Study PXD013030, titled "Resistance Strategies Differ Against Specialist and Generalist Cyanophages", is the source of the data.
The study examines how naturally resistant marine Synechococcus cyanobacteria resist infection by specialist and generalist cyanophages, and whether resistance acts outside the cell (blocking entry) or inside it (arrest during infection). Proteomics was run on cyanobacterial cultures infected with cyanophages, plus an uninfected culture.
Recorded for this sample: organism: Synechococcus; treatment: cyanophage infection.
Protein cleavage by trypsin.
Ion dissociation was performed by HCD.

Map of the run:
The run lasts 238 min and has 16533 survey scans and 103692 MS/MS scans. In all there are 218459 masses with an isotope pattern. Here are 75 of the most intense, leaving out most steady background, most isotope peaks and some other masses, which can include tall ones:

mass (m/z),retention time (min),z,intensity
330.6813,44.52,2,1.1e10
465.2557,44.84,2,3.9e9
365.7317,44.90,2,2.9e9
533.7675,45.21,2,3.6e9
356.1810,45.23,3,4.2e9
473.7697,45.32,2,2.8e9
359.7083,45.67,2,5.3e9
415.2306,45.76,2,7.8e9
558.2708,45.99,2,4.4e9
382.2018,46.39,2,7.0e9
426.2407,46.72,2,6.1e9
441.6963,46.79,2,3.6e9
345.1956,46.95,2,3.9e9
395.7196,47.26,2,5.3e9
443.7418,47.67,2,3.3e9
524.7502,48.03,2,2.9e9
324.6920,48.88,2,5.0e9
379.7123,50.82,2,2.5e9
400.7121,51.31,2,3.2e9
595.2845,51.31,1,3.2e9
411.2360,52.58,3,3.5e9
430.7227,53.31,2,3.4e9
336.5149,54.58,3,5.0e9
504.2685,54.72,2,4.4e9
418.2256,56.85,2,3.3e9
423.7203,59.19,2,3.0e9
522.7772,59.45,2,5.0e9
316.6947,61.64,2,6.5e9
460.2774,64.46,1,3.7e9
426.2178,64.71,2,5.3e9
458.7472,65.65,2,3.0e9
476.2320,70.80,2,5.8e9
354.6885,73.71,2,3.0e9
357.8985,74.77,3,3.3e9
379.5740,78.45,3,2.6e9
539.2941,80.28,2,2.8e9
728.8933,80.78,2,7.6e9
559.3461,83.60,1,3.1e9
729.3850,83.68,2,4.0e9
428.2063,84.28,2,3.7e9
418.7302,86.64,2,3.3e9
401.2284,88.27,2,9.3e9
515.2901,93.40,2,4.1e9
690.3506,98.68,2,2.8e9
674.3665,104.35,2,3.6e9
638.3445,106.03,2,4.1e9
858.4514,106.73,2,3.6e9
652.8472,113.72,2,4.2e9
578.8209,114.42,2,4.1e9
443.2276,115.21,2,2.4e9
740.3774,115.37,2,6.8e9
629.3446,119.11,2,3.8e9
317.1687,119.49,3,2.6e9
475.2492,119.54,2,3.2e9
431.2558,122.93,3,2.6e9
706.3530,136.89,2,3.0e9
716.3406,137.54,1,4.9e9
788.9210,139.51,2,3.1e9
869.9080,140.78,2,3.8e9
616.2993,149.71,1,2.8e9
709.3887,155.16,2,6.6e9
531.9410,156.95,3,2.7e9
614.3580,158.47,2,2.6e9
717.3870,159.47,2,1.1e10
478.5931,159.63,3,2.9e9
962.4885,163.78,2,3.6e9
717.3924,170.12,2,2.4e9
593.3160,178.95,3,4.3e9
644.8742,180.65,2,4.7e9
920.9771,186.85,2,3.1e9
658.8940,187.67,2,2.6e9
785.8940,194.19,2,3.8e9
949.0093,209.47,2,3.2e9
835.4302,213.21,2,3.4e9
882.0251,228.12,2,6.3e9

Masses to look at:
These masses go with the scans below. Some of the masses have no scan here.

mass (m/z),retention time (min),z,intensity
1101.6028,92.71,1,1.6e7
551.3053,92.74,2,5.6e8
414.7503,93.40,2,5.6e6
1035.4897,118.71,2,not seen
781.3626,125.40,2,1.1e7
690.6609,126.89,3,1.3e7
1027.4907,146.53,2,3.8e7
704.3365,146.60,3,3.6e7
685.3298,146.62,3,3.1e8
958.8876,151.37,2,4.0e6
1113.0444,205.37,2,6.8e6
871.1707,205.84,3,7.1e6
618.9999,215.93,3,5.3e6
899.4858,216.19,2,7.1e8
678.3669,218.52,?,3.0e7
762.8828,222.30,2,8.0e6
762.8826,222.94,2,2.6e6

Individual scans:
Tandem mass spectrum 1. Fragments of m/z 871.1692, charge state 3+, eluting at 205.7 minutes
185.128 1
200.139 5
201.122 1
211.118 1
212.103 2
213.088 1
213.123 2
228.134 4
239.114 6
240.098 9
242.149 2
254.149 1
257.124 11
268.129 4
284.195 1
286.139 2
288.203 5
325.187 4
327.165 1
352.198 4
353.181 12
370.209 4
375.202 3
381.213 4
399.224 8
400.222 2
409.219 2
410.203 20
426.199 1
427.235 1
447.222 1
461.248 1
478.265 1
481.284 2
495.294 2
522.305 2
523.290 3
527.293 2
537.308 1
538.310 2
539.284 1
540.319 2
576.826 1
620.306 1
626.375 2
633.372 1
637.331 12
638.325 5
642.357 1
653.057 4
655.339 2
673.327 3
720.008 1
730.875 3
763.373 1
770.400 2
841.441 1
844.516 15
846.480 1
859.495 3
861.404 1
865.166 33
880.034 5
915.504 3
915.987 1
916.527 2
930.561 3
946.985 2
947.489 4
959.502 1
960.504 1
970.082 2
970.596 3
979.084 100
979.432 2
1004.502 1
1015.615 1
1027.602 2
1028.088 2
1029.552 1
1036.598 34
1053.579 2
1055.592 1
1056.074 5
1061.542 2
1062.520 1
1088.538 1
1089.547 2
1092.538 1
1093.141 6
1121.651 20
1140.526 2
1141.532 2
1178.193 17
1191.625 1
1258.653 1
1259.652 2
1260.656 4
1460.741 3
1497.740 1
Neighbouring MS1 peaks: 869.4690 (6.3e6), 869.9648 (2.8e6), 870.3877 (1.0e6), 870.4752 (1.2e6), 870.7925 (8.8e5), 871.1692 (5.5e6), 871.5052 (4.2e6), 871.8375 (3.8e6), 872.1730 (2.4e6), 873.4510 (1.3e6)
Interpreted peaks: y2 at 288.203 | y5 at 642.357 | y9 at 1053.579 | y9++ at 527.293 | y10++ at 576.826 | y11++ at 633.372 | y15++ at 844.516 | y16++ at 880.034 | y17++ at 930.561 | y18++ at 979.084 | y19++ at 1036.598 | y20++ at 1093.141 | y21++ at 1121.651 | y22++ at 1178.193 | b2 at 257.124 | b3 at 370.209 | b4 at 427.235 | b5 at 540.319 | b6 at 655.339 | y3-NH3 at 400.222 | y18-H2O++ at 970.082 | y19-H2O++ at 1027.602 | y19-NH3++ at 1028.088 | b2-H2O at 239.114 | b2-NH3 at 240.098 | b3-H2O at 352.198 | b3-NH3 at 353.181 | b4-H2O at 409.219 | b4-NH3 at 410.203 | b5-H2O at 522.305 | b5-NH3 at 523.290 | b6-H2O at 637.331 | b10-NH3 at 1004.502 | p-H2O+++ at 865.166 | int. DP at 213.088 | int. QL at 242.149 | int. LGL at 284.195 | int. GLD at 286.139 | int. LGLD at 399.224
Best hit: QQLGLDPTAPVLLLVPASRPQELR (prob. 99%)

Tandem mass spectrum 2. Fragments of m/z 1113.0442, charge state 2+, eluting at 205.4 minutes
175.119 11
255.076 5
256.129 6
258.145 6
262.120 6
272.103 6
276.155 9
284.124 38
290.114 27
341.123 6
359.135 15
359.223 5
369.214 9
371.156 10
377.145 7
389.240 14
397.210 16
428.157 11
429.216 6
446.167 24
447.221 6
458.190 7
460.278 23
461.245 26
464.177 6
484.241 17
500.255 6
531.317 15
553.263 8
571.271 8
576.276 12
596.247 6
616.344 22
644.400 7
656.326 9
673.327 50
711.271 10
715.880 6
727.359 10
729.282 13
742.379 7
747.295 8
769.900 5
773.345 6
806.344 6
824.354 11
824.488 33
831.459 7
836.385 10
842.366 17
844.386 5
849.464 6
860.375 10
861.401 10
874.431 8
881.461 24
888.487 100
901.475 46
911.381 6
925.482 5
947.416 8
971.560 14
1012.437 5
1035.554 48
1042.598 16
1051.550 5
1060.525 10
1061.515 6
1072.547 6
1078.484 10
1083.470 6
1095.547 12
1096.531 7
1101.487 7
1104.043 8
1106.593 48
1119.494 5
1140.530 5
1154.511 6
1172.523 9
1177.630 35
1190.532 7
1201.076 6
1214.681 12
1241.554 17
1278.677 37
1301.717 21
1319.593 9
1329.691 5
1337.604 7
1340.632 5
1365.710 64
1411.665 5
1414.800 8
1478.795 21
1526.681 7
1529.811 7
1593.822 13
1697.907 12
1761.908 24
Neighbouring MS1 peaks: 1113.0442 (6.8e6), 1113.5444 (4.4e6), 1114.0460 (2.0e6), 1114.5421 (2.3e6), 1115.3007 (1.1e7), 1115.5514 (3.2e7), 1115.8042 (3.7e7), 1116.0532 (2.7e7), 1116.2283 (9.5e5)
Interpreted peaks: none made
Best hit: no reliable match

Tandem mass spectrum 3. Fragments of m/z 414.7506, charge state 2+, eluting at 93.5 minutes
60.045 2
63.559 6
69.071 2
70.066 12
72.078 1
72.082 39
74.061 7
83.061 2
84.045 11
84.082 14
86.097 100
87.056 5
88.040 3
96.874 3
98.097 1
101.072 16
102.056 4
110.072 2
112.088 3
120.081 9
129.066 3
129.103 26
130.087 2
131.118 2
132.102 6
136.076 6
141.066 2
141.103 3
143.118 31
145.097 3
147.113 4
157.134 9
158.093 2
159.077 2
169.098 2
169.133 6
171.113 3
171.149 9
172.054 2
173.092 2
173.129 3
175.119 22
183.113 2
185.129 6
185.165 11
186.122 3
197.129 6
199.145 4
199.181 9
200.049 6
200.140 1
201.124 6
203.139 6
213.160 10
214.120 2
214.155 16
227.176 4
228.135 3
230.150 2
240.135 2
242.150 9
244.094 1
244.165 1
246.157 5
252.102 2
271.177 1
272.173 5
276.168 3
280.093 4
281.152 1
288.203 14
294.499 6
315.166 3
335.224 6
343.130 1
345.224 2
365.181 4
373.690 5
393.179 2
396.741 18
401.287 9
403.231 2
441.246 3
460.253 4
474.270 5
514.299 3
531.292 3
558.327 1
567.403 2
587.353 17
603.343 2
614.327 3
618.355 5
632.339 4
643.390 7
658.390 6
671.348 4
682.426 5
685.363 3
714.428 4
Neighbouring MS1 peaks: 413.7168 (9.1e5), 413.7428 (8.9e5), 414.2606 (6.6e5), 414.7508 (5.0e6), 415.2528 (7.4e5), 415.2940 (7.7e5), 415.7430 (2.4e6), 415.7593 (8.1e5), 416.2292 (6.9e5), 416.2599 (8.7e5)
Interpreted peaks: y1 at 175.119 | y3 at 403.231 | y4 at 474.270 | y5 at 587.353 | b2 at 185.129 | b3 at 242.150 | y1-NH3 at 158.093 | a2 at 157.134 | a3 at 214.155 | Imm-V at 72.082 | Imm-E-H2O at 84.045 | Imm-L/I at 86.097 | Imm-E at 102.056 | Imm-R-NH3 at 112.088
Best hit: LAGIAVER (prob. 50%); alternatively IIQADLR (prob. 20%)
Different peptides fit this precursor.

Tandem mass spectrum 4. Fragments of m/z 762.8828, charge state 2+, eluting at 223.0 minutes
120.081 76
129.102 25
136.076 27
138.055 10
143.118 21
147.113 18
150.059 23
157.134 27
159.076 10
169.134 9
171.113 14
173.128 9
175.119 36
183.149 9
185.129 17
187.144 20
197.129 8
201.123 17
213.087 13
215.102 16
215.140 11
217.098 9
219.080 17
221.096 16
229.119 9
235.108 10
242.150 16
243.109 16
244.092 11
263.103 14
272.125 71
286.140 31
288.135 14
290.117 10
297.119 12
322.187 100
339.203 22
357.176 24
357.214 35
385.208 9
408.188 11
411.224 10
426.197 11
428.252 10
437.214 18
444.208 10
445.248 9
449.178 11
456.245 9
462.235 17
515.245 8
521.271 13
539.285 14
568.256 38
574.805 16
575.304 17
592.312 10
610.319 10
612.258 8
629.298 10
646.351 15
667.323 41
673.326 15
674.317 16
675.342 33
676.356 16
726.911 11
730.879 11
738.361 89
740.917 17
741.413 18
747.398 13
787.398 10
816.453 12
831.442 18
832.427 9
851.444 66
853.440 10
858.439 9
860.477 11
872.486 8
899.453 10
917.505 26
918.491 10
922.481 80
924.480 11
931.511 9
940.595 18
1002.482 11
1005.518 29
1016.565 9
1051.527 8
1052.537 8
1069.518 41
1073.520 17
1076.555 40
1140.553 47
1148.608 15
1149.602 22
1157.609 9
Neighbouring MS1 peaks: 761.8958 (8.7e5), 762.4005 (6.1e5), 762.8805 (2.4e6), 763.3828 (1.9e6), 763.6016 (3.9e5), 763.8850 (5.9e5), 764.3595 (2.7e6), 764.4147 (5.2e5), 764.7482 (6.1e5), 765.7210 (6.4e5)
Interpreted peaks: y1 at 175.119 | y2 at 322.187 | y3 at 437.214 | y4 at 568.256 | y5 at 667.323 | y6 at 738.361 | y7 at 851.444 | y8 at 922.481 | y9 at 1069.518 | y10 at 1140.553 | b2 at 215.102 | b3 at 272.125 | b4 at 385.208 | b5 at 456.245 | b7 at 674.317 | b8 at 787.398 | b9 at 858.439 | y9-CH4SO at 1005.518 | y10-CH4SO at 1076.555 | b6-CH4SO at 539.285 | b7-CH4SO at 610.319 | a4 at 357.214 | a5 at 428.252 | p-CH4SO++ at 730.879 | int. GLA at 242.150 | int. DGL at 286.140 | int. AM[Oxidation]A at 290.117 | int. DGLA at 357.176 | Imm-F at 120.081
Best hit: VDGLAM[Oxidation]ALAVMDFR (prob. 99%)

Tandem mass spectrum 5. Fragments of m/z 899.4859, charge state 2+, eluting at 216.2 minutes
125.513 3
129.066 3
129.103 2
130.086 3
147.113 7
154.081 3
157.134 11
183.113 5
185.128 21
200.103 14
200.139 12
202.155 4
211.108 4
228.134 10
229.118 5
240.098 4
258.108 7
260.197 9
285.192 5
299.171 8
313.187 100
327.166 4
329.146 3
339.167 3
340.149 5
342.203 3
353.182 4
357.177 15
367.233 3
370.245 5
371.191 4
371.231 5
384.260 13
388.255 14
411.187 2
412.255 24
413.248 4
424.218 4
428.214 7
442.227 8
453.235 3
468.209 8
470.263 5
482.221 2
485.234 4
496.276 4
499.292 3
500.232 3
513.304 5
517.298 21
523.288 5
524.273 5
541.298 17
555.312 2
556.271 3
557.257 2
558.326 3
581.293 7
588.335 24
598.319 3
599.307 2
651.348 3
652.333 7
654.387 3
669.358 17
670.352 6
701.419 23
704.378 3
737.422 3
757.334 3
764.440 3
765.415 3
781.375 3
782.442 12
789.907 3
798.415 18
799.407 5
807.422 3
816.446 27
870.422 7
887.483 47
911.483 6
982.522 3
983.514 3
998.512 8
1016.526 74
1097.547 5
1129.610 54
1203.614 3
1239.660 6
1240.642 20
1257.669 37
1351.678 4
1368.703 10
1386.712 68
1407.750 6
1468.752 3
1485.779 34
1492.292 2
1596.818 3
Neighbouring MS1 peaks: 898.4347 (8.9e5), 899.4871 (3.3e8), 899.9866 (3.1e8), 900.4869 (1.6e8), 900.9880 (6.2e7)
Interpreted peaks: y1 at 147.113 | y2 at 260.197 | y3 at 388.255 | y4 at 517.298 | y5 at 588.335 | y6 at 701.419 | y7 at 816.446 | y8 at 887.483 | y9 at 1016.526 | y10 at 1129.610 | y11 at 1257.669 | y12 at 1386.712 | y13 at 1485.779 | y14++ at 807.422 | b2 at 185.128 | b3 at 313.187 | b4 at 412.255 | b5 at 541.298 | b6 at 669.358 | b7 at 782.442 | b8 at 911.483 | b9 at 982.522 | b10 at 1097.547 | y1-H2O at 129.103 | y1-NH3 at 130.086 | y3-H2O at 370.245 | y3-NH3 at 371.231 | y4-H2O at 499.292 | y9-H2O at 998.512 | y11-H2O at 1239.660 | y11-NH3 at 1240.642 | y12-H2O at 1368.703 | y13-NH3 at 1468.752 | y14-NH3 at 1596.818 | y14-H2O++ at 798.415 | b5-H2O at 523.288 | b5-NH3 at 524.273 | b6-H2O at 651.348 | b6-NH3 at 652.333 | b7-NH3 at 765.415 | a2 at 157.134 | a3 at 285.192 | a4 at 384.260 | a5 at 513.304 | int. AQ at 200.103 | int. QV-CO at 200.139 | int. VE-H2O at 211.108 | int. QV at 228.134 | int. VE at 229.118 | int. EQ-H2O at 240.098 | int. EQ at 258.108 | int. AQV at 299.171 | int. AEQ at 329.146 | int. QVE-H2O at 339.167 | int. EQL-H2O at 353.182 | int. QVE at 357.177 | int. EQL at 371.191 | int. AQVE at 428.214 | int. QLEA at 442.227 | int. VEQL at 470.263 | int. QVEQ at 485.234 | int. EQLE at 500.232
Best hit: LAQVEQLEADLAEQLK (prob. 99%)

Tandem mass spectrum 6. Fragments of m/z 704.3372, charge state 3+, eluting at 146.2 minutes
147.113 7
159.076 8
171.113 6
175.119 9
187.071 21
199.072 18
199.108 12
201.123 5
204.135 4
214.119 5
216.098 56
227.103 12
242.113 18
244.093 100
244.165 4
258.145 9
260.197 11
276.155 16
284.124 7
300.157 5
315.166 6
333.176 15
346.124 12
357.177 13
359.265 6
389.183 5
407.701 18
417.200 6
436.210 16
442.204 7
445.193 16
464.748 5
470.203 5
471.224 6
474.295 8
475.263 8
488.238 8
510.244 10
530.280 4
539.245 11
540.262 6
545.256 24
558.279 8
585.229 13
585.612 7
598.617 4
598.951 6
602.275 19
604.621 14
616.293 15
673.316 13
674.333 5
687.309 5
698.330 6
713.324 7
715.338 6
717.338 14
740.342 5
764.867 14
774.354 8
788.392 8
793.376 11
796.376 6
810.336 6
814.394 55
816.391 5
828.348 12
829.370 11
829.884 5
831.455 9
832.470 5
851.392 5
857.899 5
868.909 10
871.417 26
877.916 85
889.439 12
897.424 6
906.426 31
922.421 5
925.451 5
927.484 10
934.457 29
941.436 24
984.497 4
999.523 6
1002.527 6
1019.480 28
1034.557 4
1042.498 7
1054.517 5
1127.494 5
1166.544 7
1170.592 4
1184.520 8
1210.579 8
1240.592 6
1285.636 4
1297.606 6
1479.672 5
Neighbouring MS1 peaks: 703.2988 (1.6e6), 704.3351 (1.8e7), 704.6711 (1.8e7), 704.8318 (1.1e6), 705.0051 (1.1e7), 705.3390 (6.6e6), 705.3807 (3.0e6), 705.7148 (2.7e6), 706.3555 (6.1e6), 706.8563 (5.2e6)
Interpreted peaks: y1 at 147.113 | y2 at 276.155 | y4 at 488.238 | y5 at 545.256 | y6 at 616.293 | y7 at 717.338 | y8 at 814.394 | y8++ at 407.701 | y9 at 927.484 | y10 at 1042.498 | y11 at 1170.592 | y12 at 1285.636 | y14++ at 764.867 | y16++ at 877.916 | y16+++ at 585.612 | y17++ at 934.457 | b2 at 244.093 | b3 at 357.177 | b10 at 1184.520 | b11 at 1297.606 | y2-H2O at 258.145 | y8-H2O at 796.376 | y16-H2O++ at 868.909 | y17-H2O++ at 925.451 | a2 at 216.098 | p-H2O+++ at 698.330 | int. EG-CO at 159.076 | int. PT-CO at 171.113 | int. EG at 187.071 | int. PT at 199.108 | int. PE at 227.103 | int. PEG at 284.124 | int. PEGW at 470.203 | int. PTAGPD at 539.245 | int. PEGWD at 585.229 | int. PEGWDK at 713.324
Best hit: [Carbamidomethyl]-GELPEGWDKDLPTAGPDEK (prob. 60%); alternatively GE[Carbamidomethyl]LPEGWDKDLPTAGPDEK (prob. 10%)
Localization is not certain.

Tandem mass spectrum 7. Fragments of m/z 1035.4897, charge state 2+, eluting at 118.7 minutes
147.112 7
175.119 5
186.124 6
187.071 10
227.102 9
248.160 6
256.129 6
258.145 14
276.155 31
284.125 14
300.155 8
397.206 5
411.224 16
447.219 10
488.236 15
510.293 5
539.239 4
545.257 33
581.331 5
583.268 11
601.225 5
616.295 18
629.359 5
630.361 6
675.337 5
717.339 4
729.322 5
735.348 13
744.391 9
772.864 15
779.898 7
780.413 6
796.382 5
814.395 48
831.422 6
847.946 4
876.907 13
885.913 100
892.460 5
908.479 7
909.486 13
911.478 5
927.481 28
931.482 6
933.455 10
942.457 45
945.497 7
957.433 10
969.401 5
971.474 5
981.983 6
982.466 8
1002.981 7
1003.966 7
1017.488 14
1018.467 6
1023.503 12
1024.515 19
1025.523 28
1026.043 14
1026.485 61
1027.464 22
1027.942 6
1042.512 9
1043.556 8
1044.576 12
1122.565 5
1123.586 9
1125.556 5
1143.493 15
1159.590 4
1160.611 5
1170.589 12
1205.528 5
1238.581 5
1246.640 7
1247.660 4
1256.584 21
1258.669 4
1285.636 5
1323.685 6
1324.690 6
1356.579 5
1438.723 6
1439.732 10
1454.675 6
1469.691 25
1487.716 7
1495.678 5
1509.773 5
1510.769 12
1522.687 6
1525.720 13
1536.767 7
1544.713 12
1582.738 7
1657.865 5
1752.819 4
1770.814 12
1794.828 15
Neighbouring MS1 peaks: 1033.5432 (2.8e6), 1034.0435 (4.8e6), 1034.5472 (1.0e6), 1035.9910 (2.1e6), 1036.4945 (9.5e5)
Interpreted peaks: y1 at 147.112 | y2 at 276.155 | y4 at 488.236 | y5 at 545.257 | y6 at 616.295 | y7 at 717.339 | y8 at 814.395 | y9 at 927.481 | y10 at 1042.512 | y11 at 1170.589 | y12 at 1285.636 | y13 at 1487.716 | y14 at 1544.713 | y14++ at 772.864 | y16 at 1770.814 | y16++ at 885.913 | y17++ at 942.457 | b2 at 187.071 | b3 at 300.155 | b4 at 397.206 | b6 at 583.268 | b10 at 1143.493 | b11 at 1256.584 | b13 at 1454.675 | b14 at 1525.720 | b15 at 1582.738 | b17 at 1794.828 | y2-H2O at 258.145 | y8-H2O at 796.382 | y13-H2O at 1469.691 | y13-H2O++ at 735.348 | y16-H2O at 1752.819 | y16-H2O++ at 876.907 | y17-H2O++ at 933.455 | b11-H2O at 1238.581 | p-H2O++ at 1026.485 | int. PE at 227.102 | int. PEG at 284.125 | int. PEGW[Oxidation]D at 601.225 | int. PEGW[Oxidation]DK at 729.322
Best hit: GELPEGW[Oxidation]DKDLPTAGPDEK (prob. 90%)

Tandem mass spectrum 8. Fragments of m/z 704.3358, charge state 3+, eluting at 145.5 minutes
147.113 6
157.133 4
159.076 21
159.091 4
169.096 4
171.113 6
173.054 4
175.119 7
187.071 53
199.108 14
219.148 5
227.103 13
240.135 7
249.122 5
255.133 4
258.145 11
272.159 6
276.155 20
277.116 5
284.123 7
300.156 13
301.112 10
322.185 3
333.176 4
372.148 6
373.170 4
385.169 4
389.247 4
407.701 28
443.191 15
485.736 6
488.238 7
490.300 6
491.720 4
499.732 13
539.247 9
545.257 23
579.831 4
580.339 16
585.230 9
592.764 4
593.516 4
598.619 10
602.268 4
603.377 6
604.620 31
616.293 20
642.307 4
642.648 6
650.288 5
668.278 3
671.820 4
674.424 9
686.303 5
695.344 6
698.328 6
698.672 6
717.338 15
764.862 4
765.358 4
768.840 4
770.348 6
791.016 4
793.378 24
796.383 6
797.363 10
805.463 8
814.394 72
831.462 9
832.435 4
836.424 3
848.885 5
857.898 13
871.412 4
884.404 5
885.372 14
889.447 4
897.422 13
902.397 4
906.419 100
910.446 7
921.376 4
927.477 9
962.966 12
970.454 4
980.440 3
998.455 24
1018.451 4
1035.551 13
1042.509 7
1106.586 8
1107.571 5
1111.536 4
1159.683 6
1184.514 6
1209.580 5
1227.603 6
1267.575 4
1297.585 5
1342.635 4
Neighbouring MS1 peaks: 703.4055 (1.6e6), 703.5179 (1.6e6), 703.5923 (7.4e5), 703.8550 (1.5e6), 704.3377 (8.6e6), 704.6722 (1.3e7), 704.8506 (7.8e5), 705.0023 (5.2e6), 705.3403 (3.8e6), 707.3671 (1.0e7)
Compared with scan 7, the neutral mass is about 41.02 Da heavier. Recurring here: scan 7's y2, y4, y5, y6, y7, y8, y9 and y10. Shifted by that mass, divided by the ion's charge: scan 7's b10 to 1184.514, y14++ to 793.378, y16++ to 906.419, y17++ to 962.966.
Interpreted peaks: y1 at 147.113 | y2 at 276.155 | y4 at 488.238 | y5 at 545.257 | y6 at 616.293 | y7 at 717.338 | y8 at 814.394 | y8++ at 407.701 | y9 at 927.477 | y10 at 1042.509 | y11 at 1227.603 | y12 at 1342.635 | y12++ at 671.820 | y13++ at 764.862 | y14++ at 793.378 | y15++ at 857.898 | y16++ at 906.419 | y16+++ at 604.620 | y17++ at 962.966 | b2 at 187.071 | b3 at 300.156 | b10 at 1184.514 | b10++ at 592.764 | y2-H2O at 258.145 | y3-H2O at 373.170 | y8-H2O at 796.383 | y8-NH3 at 797.363 | y9-NH3 at 910.446 | y15-H2O++ at 848.885 | y16-H2O++ at 897.422 | a2 at 159.076 | a3 at 272.159 | p-H2O+++ at 698.328 | int. PT-CO at 171.113 | int. PT at 199.108 | int. PE at 227.103 | int. PEG at 284.123 | int. PTAGPD at 539.247 | int. PEGWD at 585.230 | int. PEGWDK[Carbamidomethyl] at 770.348 | Imm-W at 159.091 | y13++ 13C at 765.358
Best hit: GELPEGWDK[Carbamidomethyl]DLPTAGPDEK (prob. 80%); alternatively GELPEGWD[Carbamidomethyl]KDLPTAGPDEK (prob. 10%)
Localization is not certain.

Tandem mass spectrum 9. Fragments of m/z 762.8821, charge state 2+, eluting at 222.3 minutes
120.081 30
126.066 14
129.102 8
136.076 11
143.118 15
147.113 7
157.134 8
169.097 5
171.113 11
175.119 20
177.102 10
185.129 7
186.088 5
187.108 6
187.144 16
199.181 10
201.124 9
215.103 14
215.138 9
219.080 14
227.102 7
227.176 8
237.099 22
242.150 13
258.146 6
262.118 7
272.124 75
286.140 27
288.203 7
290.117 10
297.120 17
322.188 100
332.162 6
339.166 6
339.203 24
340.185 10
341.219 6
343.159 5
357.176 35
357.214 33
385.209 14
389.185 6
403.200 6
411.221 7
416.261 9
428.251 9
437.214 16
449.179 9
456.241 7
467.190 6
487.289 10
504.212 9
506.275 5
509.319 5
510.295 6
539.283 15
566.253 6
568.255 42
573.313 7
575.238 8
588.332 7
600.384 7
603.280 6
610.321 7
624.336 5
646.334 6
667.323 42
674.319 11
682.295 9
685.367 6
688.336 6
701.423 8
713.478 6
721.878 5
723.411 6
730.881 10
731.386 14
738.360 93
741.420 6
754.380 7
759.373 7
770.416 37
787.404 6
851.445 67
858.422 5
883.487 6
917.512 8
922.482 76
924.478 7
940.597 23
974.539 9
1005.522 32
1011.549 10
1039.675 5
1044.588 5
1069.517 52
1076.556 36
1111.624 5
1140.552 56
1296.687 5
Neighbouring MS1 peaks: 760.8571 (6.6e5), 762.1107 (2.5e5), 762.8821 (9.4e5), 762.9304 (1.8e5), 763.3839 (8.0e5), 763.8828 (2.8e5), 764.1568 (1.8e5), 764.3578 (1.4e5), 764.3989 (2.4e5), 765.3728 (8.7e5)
The same precursor as scan 4. Shared peaks include that scan's y3, y4, y5, y6, y7, y8, y9 and y10.
Interpreted peaks: y1 at 175.119 | y2 at 322.188 | y3 at 437.214 | y4 at 568.255 | y5 at 667.323 | y6 at 738.360 | y7 at 851.445 | y8 at 922.482 | y9 at 1069.517 | y10 at 1140.552 | b2 at 215.103 | b3 at 272.124 | b4 at 385.209 | b5 at 456.241 | b6 at 603.280 | b7 at 674.319 | b8 at 787.404 | y9-CH4SO at 1005.522 | y10-CH4SO at 1076.556 | b6-CH4SO at 539.283 | b7-CH4SO at 610.321 | a2 at 187.108 | a4 at 357.214 | a5 at 428.251 | p-CH4SO++ at 730.881 | int. GL-CO at 143.118 | int. LA-CO at 157.134 | int. GL at 171.113 | int. LA at 185.129 | int. AM[Oxidation] at 219.080 | int. GLA at 242.150 | int. DGL at 286.140 | int. AM[Oxidation]A at 290.117 | int. LAM[Oxidation] at 332.162 | int. DGLA at 357.176 | int. GLAM[Oxidation] at 389.185 | int. LAM[Oxidation]A at 403.200 | Imm-F at 120.081 | p-CH4SO++ 13C at 731.386
Best hit: VDGLAM[Oxidation]ALAVMDFR (prob. 99%)

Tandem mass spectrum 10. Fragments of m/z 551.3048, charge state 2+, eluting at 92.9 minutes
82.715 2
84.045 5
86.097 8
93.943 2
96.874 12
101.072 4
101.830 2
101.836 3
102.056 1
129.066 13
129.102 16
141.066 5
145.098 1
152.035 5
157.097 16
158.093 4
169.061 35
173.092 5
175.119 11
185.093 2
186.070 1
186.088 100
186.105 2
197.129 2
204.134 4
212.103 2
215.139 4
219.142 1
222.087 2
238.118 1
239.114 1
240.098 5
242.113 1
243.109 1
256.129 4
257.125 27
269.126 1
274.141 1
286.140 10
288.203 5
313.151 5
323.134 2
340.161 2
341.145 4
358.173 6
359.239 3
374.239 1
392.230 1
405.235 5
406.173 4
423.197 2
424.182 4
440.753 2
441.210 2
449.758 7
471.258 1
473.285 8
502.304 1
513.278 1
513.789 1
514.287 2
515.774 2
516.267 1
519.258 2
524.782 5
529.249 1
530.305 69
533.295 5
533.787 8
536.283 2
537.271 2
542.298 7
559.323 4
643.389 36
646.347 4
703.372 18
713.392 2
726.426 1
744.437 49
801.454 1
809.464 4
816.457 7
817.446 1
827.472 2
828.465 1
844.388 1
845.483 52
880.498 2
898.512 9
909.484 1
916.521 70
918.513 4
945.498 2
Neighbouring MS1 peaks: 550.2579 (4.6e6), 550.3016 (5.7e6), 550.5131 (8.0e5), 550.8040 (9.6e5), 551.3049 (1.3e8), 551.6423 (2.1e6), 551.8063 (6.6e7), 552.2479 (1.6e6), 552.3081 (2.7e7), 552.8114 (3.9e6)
Interpreted peaks: y1 at 175.119 | y2 at 288.203 | y3 at 359.239 | y4 at 473.285 | y5 at 530.305 | y6 at 643.389 | y7 at 744.437 | y8 at 845.483 | y9 at 916.521 | b2 at 186.088 | b3 at 257.125 | b4 at 358.173 | y5-NH3 at 513.278 | y7-H2O at 726.426 | y8-H2O at 827.472 | y8-NH3 at 828.465 | y9-H2O at 898.512 | y9-H2O++ at 449.758 | y10-H2O++ at 513.789 | b2-NH3 at 169.061 | b3-H2O at 239.114 | b3-NH3 at 240.098 | b4-H2O at 340.161 | b4-NH3 at 341.145 | b5-H2O at 441.210 | b10-H2O at 909.484 | a2 at 158.093 | p-H2O++ at 542.298 | int. AT-CO at 145.098 | int. AT at 173.092 | int. TL-H2O at 197.129 | int. TL at 215.139 | int. GNA at 243.109 | int. ATT-H2O at 256.129 | int. ATT at 274.141 | Imm-Q-NH3 at 84.045 | Imm-L/I at 86.097 | Imm-Q at 101.072 | y10-H2O++ 13C at 514.287
Best hit: GQATTLGNALR (prob. 99%)
Looks chimeric with: GVELGSGGAGLGK/2 at m/z 551.30, with b2 at 157.097 | y2 at 204.134 | b3 at 286.140 | y4 at 374.239 | y7 at 559.323 | y8 at 646.347 | y9 at 703.372 | y10 at 816.457 | y11 at 945.498

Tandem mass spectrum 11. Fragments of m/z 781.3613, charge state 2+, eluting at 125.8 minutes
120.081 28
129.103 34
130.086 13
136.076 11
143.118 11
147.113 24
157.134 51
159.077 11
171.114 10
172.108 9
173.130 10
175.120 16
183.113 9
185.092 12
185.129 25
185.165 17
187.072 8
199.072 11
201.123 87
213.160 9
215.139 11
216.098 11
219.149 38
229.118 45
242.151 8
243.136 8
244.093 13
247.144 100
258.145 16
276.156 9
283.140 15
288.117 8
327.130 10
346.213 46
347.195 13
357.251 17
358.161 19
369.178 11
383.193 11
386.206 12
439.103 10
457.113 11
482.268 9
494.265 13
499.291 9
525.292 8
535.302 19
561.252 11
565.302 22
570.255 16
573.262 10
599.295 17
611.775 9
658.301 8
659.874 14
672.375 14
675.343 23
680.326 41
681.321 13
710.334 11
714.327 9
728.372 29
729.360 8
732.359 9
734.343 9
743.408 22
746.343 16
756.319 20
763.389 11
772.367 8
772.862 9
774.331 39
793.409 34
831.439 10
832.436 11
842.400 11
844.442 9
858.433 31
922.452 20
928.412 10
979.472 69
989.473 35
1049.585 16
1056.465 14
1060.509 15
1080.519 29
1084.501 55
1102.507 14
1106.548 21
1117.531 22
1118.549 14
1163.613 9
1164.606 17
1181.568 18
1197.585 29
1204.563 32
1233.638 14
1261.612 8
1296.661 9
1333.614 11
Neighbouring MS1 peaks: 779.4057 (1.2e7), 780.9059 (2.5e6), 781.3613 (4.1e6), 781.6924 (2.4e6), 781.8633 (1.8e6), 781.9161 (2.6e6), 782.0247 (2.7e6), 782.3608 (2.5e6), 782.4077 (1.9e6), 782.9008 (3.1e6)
Interpreted peaks: y1 at 147.113 | y3 at 357.251 | y7 at 743.408 | y8 at 858.433 | y9 at 989.473 | y10 at 1060.509 | y11 at 1117.531 | y12 at 1204.563 | y13 at 1333.614 | b2 at 229.118 | b3 at 358.161 | y1-H2O at 129.103 | y1-NH3 at 130.086 | y13-H2O++ at 658.301 | a2 at 201.123 | int. SGA at 216.098
Best hit: DIESGAMDASNNPLK (prob. 99%)

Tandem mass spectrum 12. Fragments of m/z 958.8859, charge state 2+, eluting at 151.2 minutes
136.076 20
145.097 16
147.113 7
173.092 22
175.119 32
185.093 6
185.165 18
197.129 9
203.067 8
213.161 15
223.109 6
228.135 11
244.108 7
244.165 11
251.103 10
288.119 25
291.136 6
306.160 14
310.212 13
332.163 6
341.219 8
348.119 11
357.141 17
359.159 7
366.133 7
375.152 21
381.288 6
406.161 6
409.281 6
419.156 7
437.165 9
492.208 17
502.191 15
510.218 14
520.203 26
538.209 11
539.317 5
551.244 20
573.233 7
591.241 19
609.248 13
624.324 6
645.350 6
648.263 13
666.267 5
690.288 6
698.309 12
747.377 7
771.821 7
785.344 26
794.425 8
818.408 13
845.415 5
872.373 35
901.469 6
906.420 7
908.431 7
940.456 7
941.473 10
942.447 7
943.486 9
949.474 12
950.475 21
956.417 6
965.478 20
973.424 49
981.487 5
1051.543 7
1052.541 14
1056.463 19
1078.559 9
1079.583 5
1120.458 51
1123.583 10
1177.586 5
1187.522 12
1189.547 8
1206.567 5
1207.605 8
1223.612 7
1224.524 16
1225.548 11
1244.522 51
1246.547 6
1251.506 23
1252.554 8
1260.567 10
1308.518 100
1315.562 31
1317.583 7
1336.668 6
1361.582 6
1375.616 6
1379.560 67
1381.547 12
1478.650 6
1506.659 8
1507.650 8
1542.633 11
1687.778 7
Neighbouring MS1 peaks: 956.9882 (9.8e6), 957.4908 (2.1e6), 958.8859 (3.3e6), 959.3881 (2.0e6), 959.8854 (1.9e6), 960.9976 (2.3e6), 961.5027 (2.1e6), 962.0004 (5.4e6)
Interpreted peaks: y1 at 175.119 | y2 at 306.160 | y4 at 551.244 | y5 at 698.309 | y6 at 785.344 | y7 at 872.373 | y8 at 973.424 | y9 at 1120.458 | y10 at 1251.506 | y11 at 1308.518 | y12 at 1379.560 | y12++ at 690.288 | y13 at 1542.633 | y13++ at 771.821 | b2 at 173.092 | b3 at 288.119 | b4 at 375.152 | b5 at 538.209 | b6 at 609.248 | b7 at 666.267 | y9-CH4SO at 1056.463 | y11-CH4SO at 1244.522 | y12-CH4SO at 1315.562 | b4-H2O at 357.141 | b5-H2O at 520.203 | b6-H2O at 591.241 | b7-H2O at 648.263 | a2 at 145.097 | a5 at 510.218 | int. DS at 203.067 | int. SY-CO at 223.109 | int. SY at 251.103 | int. DSY-H2O at 348.119 | int. DSY at 366.133 | int. ADSY at 437.165 | Imm-Y at 136.076
Best hit: TADSYAGMM[Oxidation]TSSFNMMR (prob. 98%)

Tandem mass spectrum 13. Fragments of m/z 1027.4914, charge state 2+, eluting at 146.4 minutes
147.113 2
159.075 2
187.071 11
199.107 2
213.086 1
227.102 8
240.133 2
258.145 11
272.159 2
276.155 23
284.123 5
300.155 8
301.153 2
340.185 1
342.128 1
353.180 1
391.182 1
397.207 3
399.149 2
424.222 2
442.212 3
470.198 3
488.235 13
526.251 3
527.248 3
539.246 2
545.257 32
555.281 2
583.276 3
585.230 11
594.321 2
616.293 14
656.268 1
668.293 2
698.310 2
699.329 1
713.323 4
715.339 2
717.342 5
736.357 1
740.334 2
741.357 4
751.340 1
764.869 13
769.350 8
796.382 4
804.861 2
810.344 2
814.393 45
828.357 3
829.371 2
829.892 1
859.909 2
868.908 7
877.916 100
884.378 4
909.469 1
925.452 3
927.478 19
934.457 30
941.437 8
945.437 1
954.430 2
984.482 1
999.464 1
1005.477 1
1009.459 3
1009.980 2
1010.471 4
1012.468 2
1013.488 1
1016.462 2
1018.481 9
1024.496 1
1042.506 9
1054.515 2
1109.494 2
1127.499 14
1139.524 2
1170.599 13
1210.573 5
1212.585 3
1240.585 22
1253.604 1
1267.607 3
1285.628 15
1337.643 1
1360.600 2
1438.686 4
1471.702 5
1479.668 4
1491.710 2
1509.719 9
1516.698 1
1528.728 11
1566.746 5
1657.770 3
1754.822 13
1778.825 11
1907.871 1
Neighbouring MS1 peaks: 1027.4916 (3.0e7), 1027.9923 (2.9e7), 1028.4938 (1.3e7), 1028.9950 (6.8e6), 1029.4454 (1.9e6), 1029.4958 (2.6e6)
Against scan 7, this peptide measures about 16.00 Da lighter. The peaks in common include scan 7's y5, y6, y7, y8, y9, y10, y11 and y12. Shifted by that mass: scan 7's b10 to 1127.499, b11 to 1240.585, b13 to 1438.686, b14 to 1509.719, b15 to 1566.746.
Interpreted peaks: y1 at 147.113 | y2 at 276.155 | y3 at 391.182 | y4 at 488.235 | y5 at 545.257 | y6 at 616.293 | y7 at 717.342 | y8 at 814.393 | y9 at 927.478 | y10 at 1042.506 | y11 at 1170.599 | y12 at 1285.628 | y13 at 1471.702 | y13++ at 736.357 | y14 at 1528.728 | y14++ at 764.869 | y15 at 1657.770 | y16 at 1754.822 | y16++ at 877.916 | y17++ at 934.457 | b2 at 187.071 | b3 at 300.155 | b4 at 397.207 | b5 at 526.251 | b6 at 583.276 | b7 at 769.350 | b8 at 884.378 | b9 at 1012.468 | b10 at 1127.499 | b11 at 1240.585 | b12 at 1337.643 | b13 at 1438.686 | b14 at 1509.719 | b15 at 1566.746 | b17 at 1778.825 | b18 at 1907.871 | b18++ at 954.430 | y2-H2O at 258.145 | y5-H2O at 527.248 | y7-H2O at 699.329 | y8-H2O at 796.382 | y9-H2O at 909.469 | y10-H2O at 1024.496 | y12-H2O at 1267.607 | y16-H2O++ at 868.908 | y17-H2O++ at 925.452 | b7-H2O at 751.340 | b10-H2O at 1109.494 | b14-H2O at 1491.710 | b18-H2O++ at 945.437 | a2 at 159.075 | a3 at 272.159 | a6 at 555.281 | a7 at 741.357 | a9 at 984.482 | a11 at 1212.585 | p-H2O++ at 1018.481 | int. PT at 199.107 | int. PD at 213.086 | int. PE at 227.102 | int. PEG at 284.123 | int. ELP at 340.185 | int. PDE at 342.128 | int. GPDE at 399.149 | int. PTAGP at 424.222 | int. PTAGPD at 539.246 | int. PEGWD at 585.230 | int. PEGWDK at 713.323
Best hit: GELPEGWDKDLPTAGPDEK (prob. 99%)

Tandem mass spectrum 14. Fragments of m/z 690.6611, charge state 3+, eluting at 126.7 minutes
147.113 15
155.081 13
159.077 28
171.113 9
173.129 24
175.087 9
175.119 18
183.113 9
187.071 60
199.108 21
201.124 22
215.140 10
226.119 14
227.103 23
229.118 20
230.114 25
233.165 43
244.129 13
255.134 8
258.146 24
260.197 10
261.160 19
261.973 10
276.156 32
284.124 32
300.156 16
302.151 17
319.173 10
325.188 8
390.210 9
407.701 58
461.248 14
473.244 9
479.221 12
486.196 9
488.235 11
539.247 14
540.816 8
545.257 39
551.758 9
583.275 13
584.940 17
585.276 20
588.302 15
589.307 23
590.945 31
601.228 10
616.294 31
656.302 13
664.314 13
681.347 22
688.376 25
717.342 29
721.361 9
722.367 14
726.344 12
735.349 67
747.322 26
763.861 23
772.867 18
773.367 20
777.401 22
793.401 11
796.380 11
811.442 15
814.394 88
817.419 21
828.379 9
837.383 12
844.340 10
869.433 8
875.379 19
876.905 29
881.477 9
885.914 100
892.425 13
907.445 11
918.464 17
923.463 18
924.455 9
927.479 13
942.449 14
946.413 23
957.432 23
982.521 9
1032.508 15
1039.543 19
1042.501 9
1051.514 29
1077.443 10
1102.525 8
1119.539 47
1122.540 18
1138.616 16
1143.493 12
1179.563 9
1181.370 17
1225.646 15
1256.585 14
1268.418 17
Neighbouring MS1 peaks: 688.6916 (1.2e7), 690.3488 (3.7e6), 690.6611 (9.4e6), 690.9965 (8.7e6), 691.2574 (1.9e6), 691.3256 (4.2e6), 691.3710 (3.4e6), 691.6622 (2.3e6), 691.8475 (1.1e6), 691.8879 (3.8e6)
The same neutral mass as scan 7, in a different charge state, but 8 min later. Recurring here: that scan's y6, y7, y8, y9, y10, y14++, y16++ and y17++.
Interpreted peaks: y1 at 147.113 | y2 at 276.156 | y4 at 488.235 | y5 at 545.257 | y6 at 616.294 | y7 at 717.342 | y8 at 814.394 | y8++ at 407.701 | y9 at 927.479 | y10 at 1042.501 | y14++ at 772.867 | y15++ at 837.383 | y16++ at 885.914 | y16+++ at 590.945 | y17++ at 942.449 | b2 at 187.071 | b3 at 300.156 | b6 at 583.275 | b10 at 1143.493 | b11 at 1256.585 | y2-H2O at 258.146 | y8-H2O at 796.380 | y13-H2O++ at 735.349 | y14-H2O++ at 763.861 | y15-H2O++ at 828.379 | y16-H2O++ at 876.905 | a2 at 159.077 | int. AGP at 226.119 | int. TAG at 230.114 | int. PEG at 284.124 | int. PEGW[Oxidation] at 486.196 | int. PTAGPD at 539.247 | int. PEGW[Oxidation]D at 601.228 | y14++ 13C at 773.367
Best hit: GELPEGW[Oxidation]DKDLPTAGPDEK (prob. 70%)

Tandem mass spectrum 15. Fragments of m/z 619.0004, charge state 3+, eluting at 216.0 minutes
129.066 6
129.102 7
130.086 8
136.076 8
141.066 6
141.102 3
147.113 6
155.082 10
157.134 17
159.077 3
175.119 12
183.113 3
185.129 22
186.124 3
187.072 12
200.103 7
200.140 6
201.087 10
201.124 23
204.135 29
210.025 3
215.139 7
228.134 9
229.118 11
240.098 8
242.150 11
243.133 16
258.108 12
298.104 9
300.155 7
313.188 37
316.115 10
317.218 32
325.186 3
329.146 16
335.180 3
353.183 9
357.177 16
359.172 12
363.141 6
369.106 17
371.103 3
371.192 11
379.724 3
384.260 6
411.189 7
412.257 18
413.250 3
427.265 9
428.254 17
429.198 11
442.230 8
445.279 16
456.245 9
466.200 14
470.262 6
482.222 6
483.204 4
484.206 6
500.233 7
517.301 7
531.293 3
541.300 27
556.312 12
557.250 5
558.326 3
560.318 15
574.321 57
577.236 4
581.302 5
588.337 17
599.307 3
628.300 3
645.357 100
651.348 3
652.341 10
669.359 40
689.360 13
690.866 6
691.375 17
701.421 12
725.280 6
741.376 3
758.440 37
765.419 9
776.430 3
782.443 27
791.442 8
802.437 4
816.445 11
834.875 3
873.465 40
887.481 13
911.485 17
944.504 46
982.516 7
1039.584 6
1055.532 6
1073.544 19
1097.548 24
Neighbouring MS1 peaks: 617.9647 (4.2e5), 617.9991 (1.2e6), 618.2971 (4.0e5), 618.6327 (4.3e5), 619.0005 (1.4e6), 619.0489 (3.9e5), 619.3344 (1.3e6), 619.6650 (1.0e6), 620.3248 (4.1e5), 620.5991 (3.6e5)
Interpreted peaks: none made
Best hit: not identified

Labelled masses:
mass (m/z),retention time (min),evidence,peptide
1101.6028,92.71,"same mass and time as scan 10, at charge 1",GQATTLGNALR
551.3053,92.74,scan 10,GQATTLGNALR
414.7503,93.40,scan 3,LAGIAVER (uncertain)
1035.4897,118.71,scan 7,GELPEGW[Oxidation]DKDLPTAGPDEK
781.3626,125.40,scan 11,DIESGAMDASNNPLK
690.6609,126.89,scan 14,GELPEGW[Oxidation]DKDLPTAGPDEK (uncertain)
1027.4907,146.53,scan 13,GELPEGWDKDLPTAGPDEK
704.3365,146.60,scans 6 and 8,GELPEGWDK[Carbamidomethyl]DLPTAGPDEK (site uncertain)
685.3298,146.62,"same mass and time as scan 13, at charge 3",GELPEGWDKDLPTAGPDEK
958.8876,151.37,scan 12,TADSYAGMM[Oxidation]TSSFNMMR
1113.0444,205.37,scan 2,unknown
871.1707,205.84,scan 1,QQLGLDPTAPVLLLVPASRPQELR
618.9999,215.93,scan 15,unknown
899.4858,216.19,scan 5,LAQVEQLEADLAEQLK
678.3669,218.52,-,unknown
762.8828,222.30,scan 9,VDGLAM[Oxidation]ALAVMDFR
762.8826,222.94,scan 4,VDGLAM[Oxidation]ALAVMDFR